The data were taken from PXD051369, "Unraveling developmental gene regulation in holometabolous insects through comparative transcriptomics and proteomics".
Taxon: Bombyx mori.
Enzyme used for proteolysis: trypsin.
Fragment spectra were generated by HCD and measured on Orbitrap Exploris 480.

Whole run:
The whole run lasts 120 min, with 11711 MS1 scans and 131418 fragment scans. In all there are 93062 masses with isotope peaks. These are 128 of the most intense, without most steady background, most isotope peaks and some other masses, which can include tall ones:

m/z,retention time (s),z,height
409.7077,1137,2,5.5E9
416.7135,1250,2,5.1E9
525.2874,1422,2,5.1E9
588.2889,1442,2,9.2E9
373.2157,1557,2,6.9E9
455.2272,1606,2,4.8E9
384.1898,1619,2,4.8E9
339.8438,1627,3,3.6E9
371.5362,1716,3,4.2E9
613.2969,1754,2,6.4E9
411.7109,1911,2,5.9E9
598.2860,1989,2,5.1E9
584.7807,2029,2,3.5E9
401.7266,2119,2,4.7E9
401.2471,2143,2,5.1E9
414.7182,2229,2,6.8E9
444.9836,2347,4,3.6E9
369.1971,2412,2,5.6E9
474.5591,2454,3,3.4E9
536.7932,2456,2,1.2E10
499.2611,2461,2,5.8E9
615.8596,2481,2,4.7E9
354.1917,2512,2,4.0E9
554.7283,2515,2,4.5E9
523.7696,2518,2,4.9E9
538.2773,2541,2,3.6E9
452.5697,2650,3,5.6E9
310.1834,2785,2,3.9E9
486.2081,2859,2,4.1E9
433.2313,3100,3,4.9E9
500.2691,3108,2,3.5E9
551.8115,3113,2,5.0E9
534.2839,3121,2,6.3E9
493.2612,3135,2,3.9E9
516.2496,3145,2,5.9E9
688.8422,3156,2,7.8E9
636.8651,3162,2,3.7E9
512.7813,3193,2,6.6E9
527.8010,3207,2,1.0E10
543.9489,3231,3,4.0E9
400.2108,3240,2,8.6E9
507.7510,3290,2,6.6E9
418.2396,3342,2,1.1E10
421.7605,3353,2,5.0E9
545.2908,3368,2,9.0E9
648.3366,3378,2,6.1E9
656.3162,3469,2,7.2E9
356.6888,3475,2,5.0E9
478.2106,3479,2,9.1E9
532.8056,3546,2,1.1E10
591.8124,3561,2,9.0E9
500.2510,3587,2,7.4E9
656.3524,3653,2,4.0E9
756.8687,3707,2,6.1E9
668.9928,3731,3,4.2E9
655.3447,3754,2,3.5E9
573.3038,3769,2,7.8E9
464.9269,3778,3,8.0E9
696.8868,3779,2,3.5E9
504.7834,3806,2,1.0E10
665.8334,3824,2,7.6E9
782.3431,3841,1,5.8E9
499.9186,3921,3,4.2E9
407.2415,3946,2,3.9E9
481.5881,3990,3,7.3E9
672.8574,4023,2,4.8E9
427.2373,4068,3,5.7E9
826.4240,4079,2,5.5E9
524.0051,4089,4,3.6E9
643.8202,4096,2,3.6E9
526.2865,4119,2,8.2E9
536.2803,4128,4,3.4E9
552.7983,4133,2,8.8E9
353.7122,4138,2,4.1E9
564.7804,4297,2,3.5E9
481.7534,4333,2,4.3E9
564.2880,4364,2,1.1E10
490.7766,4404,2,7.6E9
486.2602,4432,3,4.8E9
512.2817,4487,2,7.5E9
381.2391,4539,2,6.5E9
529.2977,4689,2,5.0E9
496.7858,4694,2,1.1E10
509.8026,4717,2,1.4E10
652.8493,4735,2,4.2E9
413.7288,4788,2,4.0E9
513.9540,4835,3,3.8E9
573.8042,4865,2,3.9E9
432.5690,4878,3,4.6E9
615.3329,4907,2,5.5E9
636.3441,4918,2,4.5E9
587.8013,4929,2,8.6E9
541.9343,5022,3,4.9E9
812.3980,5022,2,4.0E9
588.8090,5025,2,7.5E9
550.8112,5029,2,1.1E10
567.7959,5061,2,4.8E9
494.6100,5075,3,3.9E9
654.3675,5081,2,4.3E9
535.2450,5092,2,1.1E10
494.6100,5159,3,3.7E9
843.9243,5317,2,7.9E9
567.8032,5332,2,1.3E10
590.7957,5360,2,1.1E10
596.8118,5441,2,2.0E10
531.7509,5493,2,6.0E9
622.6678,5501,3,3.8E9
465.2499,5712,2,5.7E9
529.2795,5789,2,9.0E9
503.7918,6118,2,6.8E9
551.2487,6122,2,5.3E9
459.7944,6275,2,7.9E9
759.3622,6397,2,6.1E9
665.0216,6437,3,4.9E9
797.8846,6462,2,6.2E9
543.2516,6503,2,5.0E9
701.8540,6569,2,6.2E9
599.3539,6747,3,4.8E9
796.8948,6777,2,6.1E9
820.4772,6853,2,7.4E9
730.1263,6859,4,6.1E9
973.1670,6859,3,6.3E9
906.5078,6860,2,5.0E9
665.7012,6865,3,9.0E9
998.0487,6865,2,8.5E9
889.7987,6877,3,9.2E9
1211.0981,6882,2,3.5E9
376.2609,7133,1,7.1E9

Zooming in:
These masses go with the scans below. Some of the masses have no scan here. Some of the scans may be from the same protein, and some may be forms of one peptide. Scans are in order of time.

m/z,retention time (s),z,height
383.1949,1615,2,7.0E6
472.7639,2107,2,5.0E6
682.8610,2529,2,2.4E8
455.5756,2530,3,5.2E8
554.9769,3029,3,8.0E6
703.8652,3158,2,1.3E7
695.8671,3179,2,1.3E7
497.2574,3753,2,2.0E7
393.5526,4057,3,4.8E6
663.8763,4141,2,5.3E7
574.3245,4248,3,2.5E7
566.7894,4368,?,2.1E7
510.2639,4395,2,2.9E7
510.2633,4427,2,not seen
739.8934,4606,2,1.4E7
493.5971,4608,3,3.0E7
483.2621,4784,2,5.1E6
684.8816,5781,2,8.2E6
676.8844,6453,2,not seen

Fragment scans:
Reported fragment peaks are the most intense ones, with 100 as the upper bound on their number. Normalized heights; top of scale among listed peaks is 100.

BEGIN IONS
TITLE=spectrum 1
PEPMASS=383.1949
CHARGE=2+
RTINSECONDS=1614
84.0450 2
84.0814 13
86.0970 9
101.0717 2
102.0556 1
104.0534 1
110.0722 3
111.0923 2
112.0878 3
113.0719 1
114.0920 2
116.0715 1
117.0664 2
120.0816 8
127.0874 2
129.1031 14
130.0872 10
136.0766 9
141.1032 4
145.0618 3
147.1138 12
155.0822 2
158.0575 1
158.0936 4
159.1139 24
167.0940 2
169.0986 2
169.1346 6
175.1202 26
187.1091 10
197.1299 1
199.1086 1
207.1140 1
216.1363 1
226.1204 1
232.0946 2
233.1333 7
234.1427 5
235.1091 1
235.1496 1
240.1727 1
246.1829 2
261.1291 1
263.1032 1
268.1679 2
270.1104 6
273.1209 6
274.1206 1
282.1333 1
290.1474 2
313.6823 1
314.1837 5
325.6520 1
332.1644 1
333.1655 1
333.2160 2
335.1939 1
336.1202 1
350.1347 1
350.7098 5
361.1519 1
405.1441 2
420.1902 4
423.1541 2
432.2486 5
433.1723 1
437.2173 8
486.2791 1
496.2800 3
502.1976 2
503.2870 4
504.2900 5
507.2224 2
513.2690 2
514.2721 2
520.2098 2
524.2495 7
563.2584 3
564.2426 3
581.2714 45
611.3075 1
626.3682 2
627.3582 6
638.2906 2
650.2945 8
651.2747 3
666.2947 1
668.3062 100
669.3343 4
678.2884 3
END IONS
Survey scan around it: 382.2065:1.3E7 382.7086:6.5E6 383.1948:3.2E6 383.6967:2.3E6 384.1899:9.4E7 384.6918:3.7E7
Proposed peptide: PGDYSVK
Estimated probability: 55%
Identified fragments:
mz,ion
84.08,imm K-NH3
127.09,a2
129.10,y1-H2O
130.09,y1-NH3
136.08,imm Y
147.11,y1
155.08,b2
246.18,y2
270.11,b3
333.22,y3
433.17,b4
496.28,y4
502.20,b5-H2O
520.21,b5
611.31,y5

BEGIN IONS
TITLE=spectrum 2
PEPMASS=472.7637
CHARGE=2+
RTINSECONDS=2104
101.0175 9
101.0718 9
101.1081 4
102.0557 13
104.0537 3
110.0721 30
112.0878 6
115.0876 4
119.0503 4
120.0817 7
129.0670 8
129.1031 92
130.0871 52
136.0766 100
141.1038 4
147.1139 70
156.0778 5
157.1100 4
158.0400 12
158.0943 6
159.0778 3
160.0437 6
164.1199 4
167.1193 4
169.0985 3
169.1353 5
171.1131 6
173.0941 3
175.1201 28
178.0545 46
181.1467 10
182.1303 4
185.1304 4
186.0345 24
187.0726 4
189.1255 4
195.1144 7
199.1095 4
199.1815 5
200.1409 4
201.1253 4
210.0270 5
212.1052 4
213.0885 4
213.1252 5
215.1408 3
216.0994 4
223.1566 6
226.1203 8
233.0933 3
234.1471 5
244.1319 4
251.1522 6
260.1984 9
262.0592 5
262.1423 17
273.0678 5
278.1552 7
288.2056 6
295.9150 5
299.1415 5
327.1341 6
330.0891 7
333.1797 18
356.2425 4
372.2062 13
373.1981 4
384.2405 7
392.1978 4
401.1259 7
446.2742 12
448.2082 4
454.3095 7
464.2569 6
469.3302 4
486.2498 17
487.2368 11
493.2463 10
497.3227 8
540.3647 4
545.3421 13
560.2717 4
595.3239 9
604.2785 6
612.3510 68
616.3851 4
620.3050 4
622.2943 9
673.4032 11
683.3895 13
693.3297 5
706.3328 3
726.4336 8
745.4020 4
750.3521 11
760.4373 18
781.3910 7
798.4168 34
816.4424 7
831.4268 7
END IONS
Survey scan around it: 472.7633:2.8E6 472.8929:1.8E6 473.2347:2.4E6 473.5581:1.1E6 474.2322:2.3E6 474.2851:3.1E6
Proposed peptide: RNILN[Deamidated]ADK
Estimated probability: 99%
Identified fragments:
mz,ion
101.11,imm K
112.09,imm R-NH3
129.10,y1-H2O
130.09,y1-NH3
147.11,y1
244.13,y2-H2O
262.14,y2
333.18,y3
356.24,a3
384.24,b3
448.21,y4
464.26,precursor-NH3++
469.33,a4
497.32,b4
595.32,b5-NH3
612.35,b5
683.39,b6
781.39,b7-NH3
798.42,b7

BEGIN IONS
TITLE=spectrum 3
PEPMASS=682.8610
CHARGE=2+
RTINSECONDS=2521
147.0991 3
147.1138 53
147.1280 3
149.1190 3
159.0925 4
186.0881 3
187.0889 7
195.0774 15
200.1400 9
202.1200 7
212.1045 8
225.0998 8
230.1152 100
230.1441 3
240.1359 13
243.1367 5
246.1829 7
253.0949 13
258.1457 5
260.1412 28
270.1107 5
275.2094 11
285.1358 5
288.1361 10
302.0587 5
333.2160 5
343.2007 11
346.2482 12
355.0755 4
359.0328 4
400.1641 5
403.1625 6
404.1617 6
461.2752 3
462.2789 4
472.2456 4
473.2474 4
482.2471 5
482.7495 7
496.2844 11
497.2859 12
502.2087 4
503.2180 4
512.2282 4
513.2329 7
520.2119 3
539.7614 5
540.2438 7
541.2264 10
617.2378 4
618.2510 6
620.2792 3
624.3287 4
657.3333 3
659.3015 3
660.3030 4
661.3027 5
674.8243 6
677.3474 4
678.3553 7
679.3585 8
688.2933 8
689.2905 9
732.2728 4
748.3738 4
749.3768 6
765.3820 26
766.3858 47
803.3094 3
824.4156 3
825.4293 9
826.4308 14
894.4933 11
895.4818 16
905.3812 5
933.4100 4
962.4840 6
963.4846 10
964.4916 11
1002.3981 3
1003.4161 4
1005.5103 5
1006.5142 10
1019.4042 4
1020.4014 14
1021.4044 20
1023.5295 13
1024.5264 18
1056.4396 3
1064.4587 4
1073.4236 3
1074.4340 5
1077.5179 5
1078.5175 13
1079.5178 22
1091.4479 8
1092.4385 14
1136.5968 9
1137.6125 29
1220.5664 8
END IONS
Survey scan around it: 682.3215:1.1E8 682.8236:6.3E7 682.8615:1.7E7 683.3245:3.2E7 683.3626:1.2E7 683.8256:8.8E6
Proposed peptide: TQIEKPGDYSVK
Estimated probability: 99%
Identified fragments:
mz,ion
147.11,y1
202.12,a2
212.10,b2-H2O
230.12,b2
246.18,y2
270.11,int. PGD
333.22,y3
343.20,b3
472.25,b4
496.28,y4
765.38,y7
Further peaks fit a co-eluting peptide: TWDHFTDDAKK [z=2] - y2 275.21, b2 288.14, y3 346.25, b3 403.16, y4 461.28, y6 677.35, y7 824.42

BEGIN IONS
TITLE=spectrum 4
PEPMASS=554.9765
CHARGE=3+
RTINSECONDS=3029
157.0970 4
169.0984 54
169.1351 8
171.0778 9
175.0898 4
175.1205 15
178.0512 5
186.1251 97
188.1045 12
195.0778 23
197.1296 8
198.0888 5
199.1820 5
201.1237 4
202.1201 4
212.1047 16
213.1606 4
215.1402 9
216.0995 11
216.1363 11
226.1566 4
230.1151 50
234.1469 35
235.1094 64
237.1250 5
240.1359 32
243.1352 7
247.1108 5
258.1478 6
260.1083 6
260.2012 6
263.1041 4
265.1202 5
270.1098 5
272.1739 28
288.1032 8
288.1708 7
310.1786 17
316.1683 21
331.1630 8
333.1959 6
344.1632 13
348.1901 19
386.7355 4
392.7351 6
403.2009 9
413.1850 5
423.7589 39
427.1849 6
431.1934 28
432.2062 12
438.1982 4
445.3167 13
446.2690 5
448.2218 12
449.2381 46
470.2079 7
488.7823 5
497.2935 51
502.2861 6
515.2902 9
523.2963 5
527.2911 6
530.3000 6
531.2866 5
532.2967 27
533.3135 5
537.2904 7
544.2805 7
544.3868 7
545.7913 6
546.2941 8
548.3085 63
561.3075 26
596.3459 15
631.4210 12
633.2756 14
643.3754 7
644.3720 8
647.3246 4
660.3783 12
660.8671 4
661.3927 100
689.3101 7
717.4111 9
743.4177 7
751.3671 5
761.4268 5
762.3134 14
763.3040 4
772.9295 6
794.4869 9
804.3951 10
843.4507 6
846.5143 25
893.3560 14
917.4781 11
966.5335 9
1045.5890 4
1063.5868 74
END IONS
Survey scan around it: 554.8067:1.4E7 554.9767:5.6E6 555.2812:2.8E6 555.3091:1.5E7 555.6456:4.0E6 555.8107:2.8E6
Relative to scan 3, the neutral mass is about 298.20 Da heavier. Recurring here: scan 3's b2. Moved by the same mass: scan 3's y1 to 445.32 (y3 here), y2 to 544.39 (y4 here), y3 to 631.42 (y5 here), y4 to 794.49 (y6 here), y7 to 1063.59 (y9 here).
Proposed peptide: TQIEKPGDYSVK[Carbamidomethyl]IK
Estimated probability: 85%
Close rivals: TQIEKPGDYSVKIK[Carbamidomethyl] (confidence 5%)
Identified fragments (first sequence):
mz,ion
202.12,a2
212.10,b2-H2O
230.12,b2
260.20,y2
445.32,y3
523.30,y9-H2O++
532.30,y9++
544.39,y4
596.35,y10++
631.42,y5
660.87,y11++
717.41,y12++
772.93,y13-NH3++
794.49,y6
966.53,y8
1063.59,y9

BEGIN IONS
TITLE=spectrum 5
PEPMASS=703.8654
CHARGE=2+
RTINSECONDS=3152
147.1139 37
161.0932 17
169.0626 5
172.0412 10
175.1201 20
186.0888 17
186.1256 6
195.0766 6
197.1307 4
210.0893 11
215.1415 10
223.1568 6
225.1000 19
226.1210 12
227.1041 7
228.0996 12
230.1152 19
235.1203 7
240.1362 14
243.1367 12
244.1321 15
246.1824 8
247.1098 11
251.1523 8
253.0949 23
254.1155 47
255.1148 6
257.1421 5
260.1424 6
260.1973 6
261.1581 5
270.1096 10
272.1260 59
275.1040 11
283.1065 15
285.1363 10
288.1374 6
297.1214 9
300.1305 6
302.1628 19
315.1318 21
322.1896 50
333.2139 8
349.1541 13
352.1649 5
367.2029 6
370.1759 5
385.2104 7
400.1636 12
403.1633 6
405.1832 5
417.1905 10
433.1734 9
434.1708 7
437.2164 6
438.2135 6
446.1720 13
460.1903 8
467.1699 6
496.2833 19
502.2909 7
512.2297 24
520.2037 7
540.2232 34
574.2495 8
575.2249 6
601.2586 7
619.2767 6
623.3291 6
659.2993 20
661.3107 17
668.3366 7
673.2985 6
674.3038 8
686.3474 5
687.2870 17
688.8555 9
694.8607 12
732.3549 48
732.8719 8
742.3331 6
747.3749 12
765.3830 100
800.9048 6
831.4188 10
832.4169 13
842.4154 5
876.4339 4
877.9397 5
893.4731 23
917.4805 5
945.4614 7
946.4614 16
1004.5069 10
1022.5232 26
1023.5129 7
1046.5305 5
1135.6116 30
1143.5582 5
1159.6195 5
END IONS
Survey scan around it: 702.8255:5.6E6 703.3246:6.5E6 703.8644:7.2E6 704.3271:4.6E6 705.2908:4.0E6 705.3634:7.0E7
Compared with scan 3, the neutral mass is about 42.01 Da heavier. Shared peaks include scan 3's y1, y2, y3, y4 and y7. Moved by the same mass: that scan's b2 to 272.13, b3 to 385.21.
Proposed peptide: [Acetyl]-TQIEKPGDYSVK
Estimated probability: 90%
Identified fragments:
mz,ion
147.11,y1
244.13,a2
246.18,y2
254.12,b2-H2O
270.11,int. PGD
272.13,b2
333.21,y3
367.20,b3-H2O
385.21,b3
433.17,int. PGDY
496.28,y4
520.20,int. PGDYS
619.28,int. PGDYSV
623.33,y11-H2O++
668.34,y6
694.86,precursor-H2O++
747.37,y7-H2O
765.38,y7
893.47,y8
1004.51,y9-H2O
1022.52,y9
1135.61,y10

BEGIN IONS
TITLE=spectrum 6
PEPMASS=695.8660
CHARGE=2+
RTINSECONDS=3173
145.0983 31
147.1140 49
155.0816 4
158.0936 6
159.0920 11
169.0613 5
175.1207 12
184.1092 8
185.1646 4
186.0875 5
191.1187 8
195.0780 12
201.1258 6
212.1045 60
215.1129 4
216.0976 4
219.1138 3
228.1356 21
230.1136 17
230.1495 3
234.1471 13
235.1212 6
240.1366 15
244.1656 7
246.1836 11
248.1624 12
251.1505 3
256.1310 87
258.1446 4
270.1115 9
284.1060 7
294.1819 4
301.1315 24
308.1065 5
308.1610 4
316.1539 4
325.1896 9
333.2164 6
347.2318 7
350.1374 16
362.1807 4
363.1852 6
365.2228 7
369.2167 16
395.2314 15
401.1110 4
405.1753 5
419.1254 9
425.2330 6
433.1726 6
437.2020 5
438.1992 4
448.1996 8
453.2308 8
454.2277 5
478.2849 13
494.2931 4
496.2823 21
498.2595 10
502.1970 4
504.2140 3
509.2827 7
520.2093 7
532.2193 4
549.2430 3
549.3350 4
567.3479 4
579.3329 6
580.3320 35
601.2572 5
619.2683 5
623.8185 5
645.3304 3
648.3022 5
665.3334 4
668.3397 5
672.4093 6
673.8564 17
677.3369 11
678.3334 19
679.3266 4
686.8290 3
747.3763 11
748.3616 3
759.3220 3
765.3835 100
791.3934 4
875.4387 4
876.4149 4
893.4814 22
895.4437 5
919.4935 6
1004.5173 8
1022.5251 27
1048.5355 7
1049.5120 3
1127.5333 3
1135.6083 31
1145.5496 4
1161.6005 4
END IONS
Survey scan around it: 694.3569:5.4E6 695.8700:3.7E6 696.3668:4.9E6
Relative to scan 3, the neutral mass is about 26.01 Da heavier. Shared peaks include that scan's y1, y2, y3, y4 and y7. Shifted by that mass: scan 3's b2 to 256.13, b3 to 369.22, b4 to 498.26.
Proposed peptide: [Delta:H(2)C(2)]-TQIEKPGDYSVK
Estimated probability: 90%
Identified fragments:
mz,ion
147.11,y1
228.14,a2
246.18,y2
256.13,b2
270.11,int. PGD
333.22,y3
369.22,b3
433.17,int. PGDY
496.28,y4
498.26,b4
520.21,int. PGDYS
623.82,y11-NH3++
747.38,y7-H2O
748.36,y7-NH3
765.38,y7
893.48,y8
1004.52,y9-H2O
1022.53,y9
1135.61,y10
1145.55,b10

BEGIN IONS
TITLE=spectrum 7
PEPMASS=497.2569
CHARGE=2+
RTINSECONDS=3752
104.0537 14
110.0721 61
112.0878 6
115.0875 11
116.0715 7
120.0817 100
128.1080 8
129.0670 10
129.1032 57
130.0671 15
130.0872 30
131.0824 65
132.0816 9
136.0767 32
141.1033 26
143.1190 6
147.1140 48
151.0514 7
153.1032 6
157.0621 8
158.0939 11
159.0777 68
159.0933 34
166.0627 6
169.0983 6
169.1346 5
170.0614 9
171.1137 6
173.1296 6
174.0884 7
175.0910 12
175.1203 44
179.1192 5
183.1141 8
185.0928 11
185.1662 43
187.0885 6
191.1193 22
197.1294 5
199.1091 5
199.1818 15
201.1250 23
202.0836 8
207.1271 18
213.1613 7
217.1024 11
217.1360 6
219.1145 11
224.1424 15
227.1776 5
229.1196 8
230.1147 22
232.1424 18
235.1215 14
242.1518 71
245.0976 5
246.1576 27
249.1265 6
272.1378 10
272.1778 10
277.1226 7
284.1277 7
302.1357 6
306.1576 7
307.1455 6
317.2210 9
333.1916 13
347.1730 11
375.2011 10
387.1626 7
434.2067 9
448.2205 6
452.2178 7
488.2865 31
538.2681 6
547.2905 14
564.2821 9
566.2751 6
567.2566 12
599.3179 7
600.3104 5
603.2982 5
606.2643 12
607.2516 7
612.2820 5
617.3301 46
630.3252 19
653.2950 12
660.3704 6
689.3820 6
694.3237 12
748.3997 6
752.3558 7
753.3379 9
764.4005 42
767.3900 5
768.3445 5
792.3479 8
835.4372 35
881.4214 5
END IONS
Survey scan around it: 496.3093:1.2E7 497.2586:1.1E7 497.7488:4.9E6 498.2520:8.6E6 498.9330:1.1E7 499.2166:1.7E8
Proposed peptide: SAAFELEAR
Estimated probability: 99%
Identified fragments:
mz,ion
112.09,imm R-NH3
120.08,imm F
131.08,a2
158.09,y1-NH3
159.08,b2
175.12,y1
230.11,b3
246.16,y2
375.20,y3
488.29,y4
599.32,y5-H2O
617.33,y5
764.40,y6
835.44,y7

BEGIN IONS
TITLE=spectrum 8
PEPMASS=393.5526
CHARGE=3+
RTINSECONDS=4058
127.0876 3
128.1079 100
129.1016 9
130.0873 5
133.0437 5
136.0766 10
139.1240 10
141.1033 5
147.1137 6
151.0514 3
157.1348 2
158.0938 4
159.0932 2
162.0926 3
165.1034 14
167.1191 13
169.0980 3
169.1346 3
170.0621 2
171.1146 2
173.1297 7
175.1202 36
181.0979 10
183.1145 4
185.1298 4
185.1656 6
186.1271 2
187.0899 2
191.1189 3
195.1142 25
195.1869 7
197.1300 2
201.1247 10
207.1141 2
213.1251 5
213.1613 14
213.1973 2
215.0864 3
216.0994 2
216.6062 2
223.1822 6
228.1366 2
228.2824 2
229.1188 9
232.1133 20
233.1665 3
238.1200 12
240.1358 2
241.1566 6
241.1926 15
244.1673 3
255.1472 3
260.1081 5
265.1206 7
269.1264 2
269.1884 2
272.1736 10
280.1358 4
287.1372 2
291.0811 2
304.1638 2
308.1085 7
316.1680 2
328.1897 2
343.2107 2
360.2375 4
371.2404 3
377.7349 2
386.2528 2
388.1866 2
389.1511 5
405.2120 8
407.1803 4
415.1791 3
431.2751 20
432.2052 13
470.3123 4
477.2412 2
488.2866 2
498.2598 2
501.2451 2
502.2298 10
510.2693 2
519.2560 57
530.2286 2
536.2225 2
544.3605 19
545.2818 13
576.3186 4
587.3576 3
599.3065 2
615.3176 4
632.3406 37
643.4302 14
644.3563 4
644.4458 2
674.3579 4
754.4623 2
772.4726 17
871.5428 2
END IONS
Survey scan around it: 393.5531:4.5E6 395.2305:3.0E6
Proposed peptide: FC[Carbamidomethyl]VEVLAK[Carbamidomethyl]R
Estimated probability: 90%
Identified fragments:
mz,ion
133.04,imm C(cam)
158.09,y1-NH3
175.12,y1
308.11,b2
343.21,y2-NH3
360.24,y2
377.73,y6-H2O++
407.18,b3
431.28,y3
536.22,b4
544.36,y4
643.43,y5
754.46,y6-H2O
772.47,y6
871.54,y7

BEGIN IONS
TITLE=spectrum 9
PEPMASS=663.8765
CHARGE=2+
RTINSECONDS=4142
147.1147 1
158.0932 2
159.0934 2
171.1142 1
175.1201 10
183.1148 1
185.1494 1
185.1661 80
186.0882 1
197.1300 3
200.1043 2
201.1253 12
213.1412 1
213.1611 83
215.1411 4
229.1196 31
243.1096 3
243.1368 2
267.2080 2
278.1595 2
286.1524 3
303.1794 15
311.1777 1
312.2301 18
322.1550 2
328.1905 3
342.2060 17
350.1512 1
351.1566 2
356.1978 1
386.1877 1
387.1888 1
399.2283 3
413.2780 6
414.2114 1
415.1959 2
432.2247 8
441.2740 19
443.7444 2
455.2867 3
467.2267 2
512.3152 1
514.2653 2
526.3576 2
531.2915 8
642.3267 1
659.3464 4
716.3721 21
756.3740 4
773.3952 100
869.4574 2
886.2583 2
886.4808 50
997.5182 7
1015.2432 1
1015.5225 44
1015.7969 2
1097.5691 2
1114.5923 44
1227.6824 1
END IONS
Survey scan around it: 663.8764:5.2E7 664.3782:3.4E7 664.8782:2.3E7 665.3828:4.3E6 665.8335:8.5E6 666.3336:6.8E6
Proposed peptide: VIVEIGGQVEQR
Estimated probability: 99%
Identified fragments:
mz,ion
158.09,y1-NH3
171.11,int. IG
175.12,y1
185.17,a2
186.09,int. GQ
201.13,int. VE-CO
213.16,b2
215.14,int. EI-CO
229.12,int. VE
243.11,int. GGQ
243.14,int. EI
286.15,y2-NH3
303.18,y2
312.23,b3
342.21,int. IVE
356.20,int. IGGQ
399.23,int. VEIG
413.28,a4
414.21,y3-H2O
415.20,y3-NH3
432.22,y3
441.27,b4
443.74,y8++
455.29,int. IVEI
514.27,y4-NH3
531.29,y4
642.33,y5-NH3
659.35,y5
716.37,y6
756.37,y7-NH3
773.40,y7
869.46,y8-NH3
886.48,y8
997.52,y9-H2O
1015.52,y9
1097.57,y10-NH3
1114.59,y10
1227.68,y11

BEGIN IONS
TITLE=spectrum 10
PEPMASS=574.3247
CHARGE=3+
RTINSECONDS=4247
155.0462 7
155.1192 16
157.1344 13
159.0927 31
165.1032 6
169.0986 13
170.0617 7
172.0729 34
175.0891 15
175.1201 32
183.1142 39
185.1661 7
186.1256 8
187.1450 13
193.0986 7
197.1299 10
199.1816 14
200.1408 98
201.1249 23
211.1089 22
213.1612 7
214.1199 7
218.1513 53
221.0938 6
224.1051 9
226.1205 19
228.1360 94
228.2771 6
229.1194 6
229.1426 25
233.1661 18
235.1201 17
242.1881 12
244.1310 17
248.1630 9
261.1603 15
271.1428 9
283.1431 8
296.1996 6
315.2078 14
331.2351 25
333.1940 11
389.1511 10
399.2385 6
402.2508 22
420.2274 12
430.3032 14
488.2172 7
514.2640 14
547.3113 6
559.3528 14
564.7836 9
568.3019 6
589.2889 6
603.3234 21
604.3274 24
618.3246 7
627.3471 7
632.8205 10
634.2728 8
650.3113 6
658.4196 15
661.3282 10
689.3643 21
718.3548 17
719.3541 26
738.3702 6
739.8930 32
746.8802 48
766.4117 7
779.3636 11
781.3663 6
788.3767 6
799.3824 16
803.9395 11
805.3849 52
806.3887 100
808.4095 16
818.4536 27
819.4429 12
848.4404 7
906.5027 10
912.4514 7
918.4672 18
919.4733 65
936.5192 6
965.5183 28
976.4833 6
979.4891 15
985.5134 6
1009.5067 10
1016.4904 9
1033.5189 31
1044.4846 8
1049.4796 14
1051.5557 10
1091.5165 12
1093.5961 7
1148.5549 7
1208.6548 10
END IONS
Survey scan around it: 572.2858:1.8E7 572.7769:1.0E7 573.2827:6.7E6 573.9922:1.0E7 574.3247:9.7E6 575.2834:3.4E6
Proposed peptide: IKGNVDKFC[Carbamidomethyl]VEVLAK with an M+1 precursor
Estimated probability: 99%
Identified fragments:
mz,ion
200.14,y2-H2O
201.12,y2-NH3
218.15,y2
242.19,b2
331.24,y3
430.30,y4
547.31,y9++
559.35,y5
627.35,b6
658.42,y6
739.89,y13++
803.94,y14++
818.45,y7
965.52,y8
1093.60,y9
1208.65,y10

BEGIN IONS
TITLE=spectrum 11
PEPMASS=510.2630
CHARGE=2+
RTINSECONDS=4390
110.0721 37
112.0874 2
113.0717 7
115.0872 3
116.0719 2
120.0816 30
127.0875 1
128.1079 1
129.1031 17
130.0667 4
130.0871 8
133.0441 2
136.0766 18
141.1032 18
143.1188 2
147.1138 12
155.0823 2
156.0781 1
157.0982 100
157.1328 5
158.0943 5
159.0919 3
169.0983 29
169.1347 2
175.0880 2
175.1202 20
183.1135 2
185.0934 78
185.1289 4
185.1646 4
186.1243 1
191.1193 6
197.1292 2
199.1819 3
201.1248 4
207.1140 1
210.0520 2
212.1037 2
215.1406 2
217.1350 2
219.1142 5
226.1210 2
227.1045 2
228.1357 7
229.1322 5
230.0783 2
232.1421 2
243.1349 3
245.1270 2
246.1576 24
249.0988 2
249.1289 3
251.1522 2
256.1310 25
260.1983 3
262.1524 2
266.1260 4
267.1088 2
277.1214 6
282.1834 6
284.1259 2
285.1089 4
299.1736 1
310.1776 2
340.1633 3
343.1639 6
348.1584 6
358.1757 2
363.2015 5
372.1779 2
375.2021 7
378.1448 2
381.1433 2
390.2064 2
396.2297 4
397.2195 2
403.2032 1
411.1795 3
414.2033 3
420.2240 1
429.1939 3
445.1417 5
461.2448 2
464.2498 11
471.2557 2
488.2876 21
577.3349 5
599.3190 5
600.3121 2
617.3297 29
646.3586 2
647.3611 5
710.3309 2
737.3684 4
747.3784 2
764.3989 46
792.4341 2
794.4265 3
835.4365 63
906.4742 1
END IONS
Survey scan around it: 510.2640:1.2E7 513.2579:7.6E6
Against scan 7, the neutral mass is about 26.01 Da heavier. Recurring here: scan 7's y1, y2, y3, y4, y5, y6 and y7. Shifted by that mass: that scan's b2 to 185.09, b3 to 256.13.
Proposed peptide: [Delta:H(2)C(2)]-SAAFELEAR
Estimated probability: 85%
Identified fragments:
mz,ion
112.09,imm R-NH3
120.08,imm F
157.10,a2
158.09,y1-NH3
175.12,y1
185.09,b2
191.12,int. AF-CO
215.14,int. EL-CO
219.11,int. AF
228.14,a3
229.13,y2-NH3
243.13,int. EL
246.16,y2
256.13,b3
277.12,int. FE
348.16,int. AFE
358.18,y3-NH3
372.18,int. ELE
375.20,y3
390.21,int. FEL
403.20,b4
461.24,int. AFEL
471.26,y4-NH3
488.29,y4
599.32,y5-H2O
617.33,y5
747.38,y6-NH3
764.40,y6
835.44,y7
906.47,y8

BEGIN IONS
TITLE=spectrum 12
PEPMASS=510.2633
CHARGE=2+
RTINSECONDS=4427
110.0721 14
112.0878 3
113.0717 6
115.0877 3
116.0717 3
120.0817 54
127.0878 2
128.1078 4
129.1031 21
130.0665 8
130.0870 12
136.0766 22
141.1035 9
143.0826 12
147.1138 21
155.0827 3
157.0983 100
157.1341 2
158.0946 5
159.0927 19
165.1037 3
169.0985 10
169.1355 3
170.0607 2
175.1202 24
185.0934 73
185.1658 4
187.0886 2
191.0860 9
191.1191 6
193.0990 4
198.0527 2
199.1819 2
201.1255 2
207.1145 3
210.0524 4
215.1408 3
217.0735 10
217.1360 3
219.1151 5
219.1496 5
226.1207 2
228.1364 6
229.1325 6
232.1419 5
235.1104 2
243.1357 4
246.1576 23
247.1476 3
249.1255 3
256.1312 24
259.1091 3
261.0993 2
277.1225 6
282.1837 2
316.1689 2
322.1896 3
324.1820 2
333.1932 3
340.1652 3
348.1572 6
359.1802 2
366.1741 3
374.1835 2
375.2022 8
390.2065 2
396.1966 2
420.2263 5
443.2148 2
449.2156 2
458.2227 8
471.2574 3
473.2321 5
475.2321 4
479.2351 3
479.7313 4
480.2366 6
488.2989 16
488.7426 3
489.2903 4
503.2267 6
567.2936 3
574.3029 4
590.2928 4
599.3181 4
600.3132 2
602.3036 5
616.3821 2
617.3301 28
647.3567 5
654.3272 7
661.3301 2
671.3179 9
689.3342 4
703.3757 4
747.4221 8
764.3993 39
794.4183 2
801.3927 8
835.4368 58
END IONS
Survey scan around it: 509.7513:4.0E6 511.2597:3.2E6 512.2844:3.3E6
The same precursor as scan 11. The peaks in common include scan 11's b2, b3, y1, y2, y3, y5, y6 and y7.
Proposed peptide: [Delta:H(2)C(2)]-SAAFELEAR
Estimated probability: 80%
Identified fragments:
mz,ion
112.09,imm R-NH3
115.09,int. AA-CO
120.08,imm F
143.08,int. AA
157.10,a2
158.09,y1-NH3
175.12,y1
185.09,b2
191.12,int. AF-CO
215.14,int. EL-CO
219.12,int. AF
228.14,a3
229.13,y2-NH3
243.14,int. EL
246.16,y2
249.13,int. FE-CO
256.13,b3
259.11,int. FE-H2O
277.12,int. FE
348.16,int. AFE
375.20,y3
390.21,int. FEL
443.21,int. ELEA
471.26,y4-NH3
599.32,y5-H2O
617.33,y5
764.40,y6
835.44,y7

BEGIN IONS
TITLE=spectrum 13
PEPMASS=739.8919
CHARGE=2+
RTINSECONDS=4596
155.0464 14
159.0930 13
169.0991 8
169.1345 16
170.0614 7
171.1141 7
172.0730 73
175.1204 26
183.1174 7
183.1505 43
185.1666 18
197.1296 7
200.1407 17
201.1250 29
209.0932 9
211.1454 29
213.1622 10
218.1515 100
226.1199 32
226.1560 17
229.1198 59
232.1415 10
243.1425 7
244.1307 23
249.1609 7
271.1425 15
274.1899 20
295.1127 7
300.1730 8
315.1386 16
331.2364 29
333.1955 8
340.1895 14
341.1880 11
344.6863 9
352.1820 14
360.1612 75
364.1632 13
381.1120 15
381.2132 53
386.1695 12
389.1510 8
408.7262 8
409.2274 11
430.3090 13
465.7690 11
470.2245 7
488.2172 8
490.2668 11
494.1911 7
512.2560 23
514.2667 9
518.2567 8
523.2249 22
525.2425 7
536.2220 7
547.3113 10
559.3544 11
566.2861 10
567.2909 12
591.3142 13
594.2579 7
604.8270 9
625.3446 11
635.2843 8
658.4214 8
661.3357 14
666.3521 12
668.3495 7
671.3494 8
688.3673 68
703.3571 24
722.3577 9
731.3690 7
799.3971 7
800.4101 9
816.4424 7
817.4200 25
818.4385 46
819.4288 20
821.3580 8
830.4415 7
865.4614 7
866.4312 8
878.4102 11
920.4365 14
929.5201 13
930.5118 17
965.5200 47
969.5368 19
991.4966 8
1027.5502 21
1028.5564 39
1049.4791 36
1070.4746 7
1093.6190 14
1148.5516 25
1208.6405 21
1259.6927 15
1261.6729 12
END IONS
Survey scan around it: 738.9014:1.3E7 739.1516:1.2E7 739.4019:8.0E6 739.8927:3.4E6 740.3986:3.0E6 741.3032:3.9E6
Proposed peptide: GNVDKFC[Carbamidomethyl]VEVLAK
Estimated probability: 99%
Identified fragments:
mz,ion
155.05,b2-NH3
172.07,b2
200.14,y2-H2O
201.13,y2-NH3
218.15,y2
271.14,b3
331.24,y3
386.17,b4
389.15,int. C[Carbamidomethyl]VE
430.31,y4
488.22,int. C[Carbamidomethyl]VEV
514.27,b5
525.24,b9++
536.22,int. FC[Carbamidomethyl]VE
547.31,y9++
559.35,y5
604.83,y10++
658.42,y6
661.34,b6
920.44,b8
965.52,y8
1049.48,b9
1093.62,y9
1148.55,b10
1208.64,y10
Further peaks fit a co-eluting peptide: KPQPDHILVTEPKDEPVPLEPTSEVR [z=4] - y1 175.12, b2 226.16, y2 274.19, y4 490.27, y5 591.31, y6 688.37, b6 703.36, b7 816.44, y9 1027.55

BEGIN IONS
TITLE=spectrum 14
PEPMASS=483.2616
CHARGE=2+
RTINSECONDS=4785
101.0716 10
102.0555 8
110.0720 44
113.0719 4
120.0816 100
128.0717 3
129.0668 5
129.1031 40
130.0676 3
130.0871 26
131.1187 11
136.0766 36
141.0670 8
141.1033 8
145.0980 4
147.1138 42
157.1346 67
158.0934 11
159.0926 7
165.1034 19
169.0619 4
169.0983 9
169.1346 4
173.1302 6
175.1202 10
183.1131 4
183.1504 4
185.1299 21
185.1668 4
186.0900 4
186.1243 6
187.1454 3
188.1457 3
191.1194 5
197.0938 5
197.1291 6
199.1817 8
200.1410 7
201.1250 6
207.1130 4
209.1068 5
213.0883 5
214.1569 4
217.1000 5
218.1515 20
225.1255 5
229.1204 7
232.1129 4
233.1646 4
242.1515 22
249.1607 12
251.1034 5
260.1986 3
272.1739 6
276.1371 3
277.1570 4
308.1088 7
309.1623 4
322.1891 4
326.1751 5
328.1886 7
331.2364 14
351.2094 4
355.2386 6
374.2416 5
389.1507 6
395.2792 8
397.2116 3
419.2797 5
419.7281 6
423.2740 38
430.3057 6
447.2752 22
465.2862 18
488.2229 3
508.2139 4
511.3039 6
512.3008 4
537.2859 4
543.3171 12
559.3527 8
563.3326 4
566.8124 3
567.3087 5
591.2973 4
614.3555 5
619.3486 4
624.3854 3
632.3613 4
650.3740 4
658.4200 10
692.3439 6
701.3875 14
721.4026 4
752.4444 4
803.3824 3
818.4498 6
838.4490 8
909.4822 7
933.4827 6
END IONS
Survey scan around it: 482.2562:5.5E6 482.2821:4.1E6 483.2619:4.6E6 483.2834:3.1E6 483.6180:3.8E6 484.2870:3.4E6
Relative to scan 8, the neutral mass is about 213.13 Da lighter. The peaks in common include scan 8's b2. Moved by the same mass: that scan's y2 to 147.11 (y1 here), y3 to 218.15 (y2 here), y4 to 331.24 (y3 here), y5 to 430.31 (y4 here), y6 to 559.35 (y5 here).
Proposed peptide: FC[Carbamidomethyl]VEVLAK
Estimated probability: 99%
Identified fragments:
mz,ion
102.06,imm E
120.08,imm F
129.10,y1-H2O
130.09,y1-NH3
147.11,y1
200.14,y2-H2O
201.13,y2-NH3
218.15,y2
308.11,b2
328.19,int. VEV
331.24,y3
389.15,int. C[Carbamidomethyl]VE
430.31,y4
488.22,int. C[Carbamidomethyl]VEV
559.35,y5
658.42,y6
818.45,y7
Further peaks fit a co-eluting peptide: ALLQLAHSAPDLAK [z=3] - b2 185.13, y5 543.32, y6 614.36, y7 701.39, y8 838.45, y9 909.48

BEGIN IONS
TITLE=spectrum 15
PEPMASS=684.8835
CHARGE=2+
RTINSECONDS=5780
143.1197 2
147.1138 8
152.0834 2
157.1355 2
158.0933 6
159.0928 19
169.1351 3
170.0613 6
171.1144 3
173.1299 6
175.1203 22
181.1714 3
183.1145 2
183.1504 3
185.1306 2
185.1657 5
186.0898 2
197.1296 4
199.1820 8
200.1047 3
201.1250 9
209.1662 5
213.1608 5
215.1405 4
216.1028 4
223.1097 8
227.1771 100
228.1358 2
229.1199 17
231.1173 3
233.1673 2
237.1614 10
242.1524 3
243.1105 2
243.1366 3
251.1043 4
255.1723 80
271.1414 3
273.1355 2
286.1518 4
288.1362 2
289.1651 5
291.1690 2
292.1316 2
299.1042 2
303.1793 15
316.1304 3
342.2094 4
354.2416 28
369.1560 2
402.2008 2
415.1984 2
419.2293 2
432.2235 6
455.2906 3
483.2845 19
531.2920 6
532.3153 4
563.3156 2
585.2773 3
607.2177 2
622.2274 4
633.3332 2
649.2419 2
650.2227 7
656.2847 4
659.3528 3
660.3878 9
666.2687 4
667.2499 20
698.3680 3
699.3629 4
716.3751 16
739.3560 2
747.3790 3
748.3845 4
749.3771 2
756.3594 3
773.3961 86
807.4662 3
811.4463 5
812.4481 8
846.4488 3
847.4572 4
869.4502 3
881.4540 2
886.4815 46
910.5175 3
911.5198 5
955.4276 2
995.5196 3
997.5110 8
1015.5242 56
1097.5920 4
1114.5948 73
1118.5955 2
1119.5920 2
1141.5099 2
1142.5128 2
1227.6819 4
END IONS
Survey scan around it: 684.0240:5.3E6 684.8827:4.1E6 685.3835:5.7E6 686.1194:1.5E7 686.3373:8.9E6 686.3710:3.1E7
Compared with scan 9, the neutral mass is about 42.01 Da heavier. Shared peaks include that scan's y4, y5, y6, y7, y8, y9, y10 and y11. Shifted by that mass: that scan's b2 to 255.17, b3 to 354.24, b4 to 483.28.
Proposed peptide: [Acetyl]-VIVEIGGQVEQR
Estimated probability: 85%
Identified fragments:
mz,ion
143.12,int. IG-CO
158.09,y1-NH3
171.11,int. IG
175.12,y1
185.17,int. IV-CO
186.09,int. GQ
201.13,int. VE-CO
213.16,int. IV
215.14,int. EI-CO
227.18,a2
228.14,int. QV
229.12,int. VE
237.16,b2-H2O
243.11,int. GGQ
243.14,int. EI
255.17,b2
286.15,y2-NH3
303.18,y2
354.24,b3
415.20,y3-NH3
432.22,y3
455.29,a4
483.28,b4
531.29,y4
659.35,y5
698.37,y6-H2O
716.38,y6
773.40,y7
869.45,y8-NH3
886.48,y8
997.51,y9-H2O
1015.52,y9
1114.59,y10
1227.68,y11

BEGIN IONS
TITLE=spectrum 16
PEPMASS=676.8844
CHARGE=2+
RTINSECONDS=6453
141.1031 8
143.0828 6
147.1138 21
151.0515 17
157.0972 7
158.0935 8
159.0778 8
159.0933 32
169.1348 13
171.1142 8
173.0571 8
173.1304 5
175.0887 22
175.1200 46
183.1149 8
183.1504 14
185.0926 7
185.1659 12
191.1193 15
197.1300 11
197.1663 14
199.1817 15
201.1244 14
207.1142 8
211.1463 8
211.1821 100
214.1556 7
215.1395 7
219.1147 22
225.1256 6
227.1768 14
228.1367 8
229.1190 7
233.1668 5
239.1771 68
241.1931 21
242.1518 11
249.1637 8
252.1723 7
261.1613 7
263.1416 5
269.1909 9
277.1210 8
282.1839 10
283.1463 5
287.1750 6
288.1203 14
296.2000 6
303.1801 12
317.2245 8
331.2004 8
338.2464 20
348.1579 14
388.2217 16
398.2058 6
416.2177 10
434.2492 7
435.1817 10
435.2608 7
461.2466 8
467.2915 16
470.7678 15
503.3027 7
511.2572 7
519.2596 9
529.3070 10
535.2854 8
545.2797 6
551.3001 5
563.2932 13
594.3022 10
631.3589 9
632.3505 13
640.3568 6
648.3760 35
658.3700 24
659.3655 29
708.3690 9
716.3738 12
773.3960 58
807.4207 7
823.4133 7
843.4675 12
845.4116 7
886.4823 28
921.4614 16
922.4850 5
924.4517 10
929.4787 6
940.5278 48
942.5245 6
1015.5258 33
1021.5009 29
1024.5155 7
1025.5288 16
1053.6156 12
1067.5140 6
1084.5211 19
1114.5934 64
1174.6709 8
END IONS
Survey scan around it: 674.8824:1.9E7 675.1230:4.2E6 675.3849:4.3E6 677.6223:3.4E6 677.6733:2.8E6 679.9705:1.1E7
Against scan 9, the neutral mass is about 26.02 Da heavier. Recurring here: scan 9's y1, y2, y6, y7, y8, y9 and y10. Moved by the same mass: scan 9's b2 to 239.18, b3 to 338.25, b4 to 467.29.
Proposed peptide: [Delta:H(2)C(2)]-VIVEIGGQVEQR
Estimated probability: 80%
Identified fragments:
mz,ion
158.09,y1-NH3
175.12,y1
211.18,a2
228.14,int. IGG
239.18,b2
303.18,y2
338.25,b3
467.29,b4
716.37,y6
773.40,y7
886.48,y8
1015.53,y9
1114.59,y10

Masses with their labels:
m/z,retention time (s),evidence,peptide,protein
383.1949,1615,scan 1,PGDYSVK (uncertain),"Apolipophorins (A0A8R2AKU9), if the peptide is right"
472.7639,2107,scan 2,RNILN[Deamidated]ADK,Apolipophorins (A0A8R2AKU9)
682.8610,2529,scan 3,TQIEKPGDYSVK,Apolipophorins (A0A8R2AKU9)
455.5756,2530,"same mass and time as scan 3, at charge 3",TQIEKPGDYSVK,Apolipophorins (A0A8R2AKU9)
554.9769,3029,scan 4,TQIEKPGDYSVK[Carbamidomethyl]IK (site uncertain),Apolipophorins (A0A8R2AKU9)
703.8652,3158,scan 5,[Acetyl]-TQIEKPGDYSVK,Apolipophorins (A0A8R2AKU9)
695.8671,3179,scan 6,[Delta:H(2)C(2)]-TQIEKPGDYSVK,Apolipophorins (A0A8R2AKU9)
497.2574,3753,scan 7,SAAFELEAR,Apolipophorins (A0A8R2AKU9)
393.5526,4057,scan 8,FC[Carbamidomethyl]VEVLAK[Carbamidomethyl]R,Apolipophorins (A0A8R2AKU9)
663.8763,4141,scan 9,VIVEIGGQVEQR,Apolipophorins (A0A8R2AKU9)
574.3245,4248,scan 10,IKGNVDKFC[Carbamidomethyl]VEVLAK with an M+1 precursor,Apolipophorins (A0A8R2AKU9)
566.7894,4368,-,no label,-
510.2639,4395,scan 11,[Delta:H(2)C(2)]-SAAFELEAR,Apolipophorins (A0A8R2AKU9)
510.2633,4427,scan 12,[Delta:H(2)C(2)]-SAAFELEAR (uncertain),"Apolipophorins (A0A8R2AKU9), if the peptide is right"
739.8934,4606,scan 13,GNVDKFC[Carbamidomethyl]VEVLAK,Apolipophorins (A0A8R2AKU9)
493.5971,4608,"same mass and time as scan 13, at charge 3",GNVDKFC[Carbamidomethyl]VEVLAK,Apolipophorins (A0A8R2AKU9)
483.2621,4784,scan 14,FC[Carbamidomethyl]VEVLAK,Apolipophorins (A0A8R2AKU9)
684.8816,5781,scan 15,[Acetyl]-VIVEIGGQVEQR,Apolipophorins (A0A8R2AKU9)
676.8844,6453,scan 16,[Delta:H(2)C(2)]-VIVEIGGQVEQR (uncertain),"Apolipophorins (A0A8R2AKU9), if the peptide is right"

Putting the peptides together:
- Scans 2, 3, 4, 5, 6, 7, 8, 9, 10, 11, 13, 14 and 15: 9 peptides of Apolipophorins (A0A8R2AKU9). These scans cover residues 1275-1330 of its 3314 residues. Scans 1, 12 and 16 may belong here too.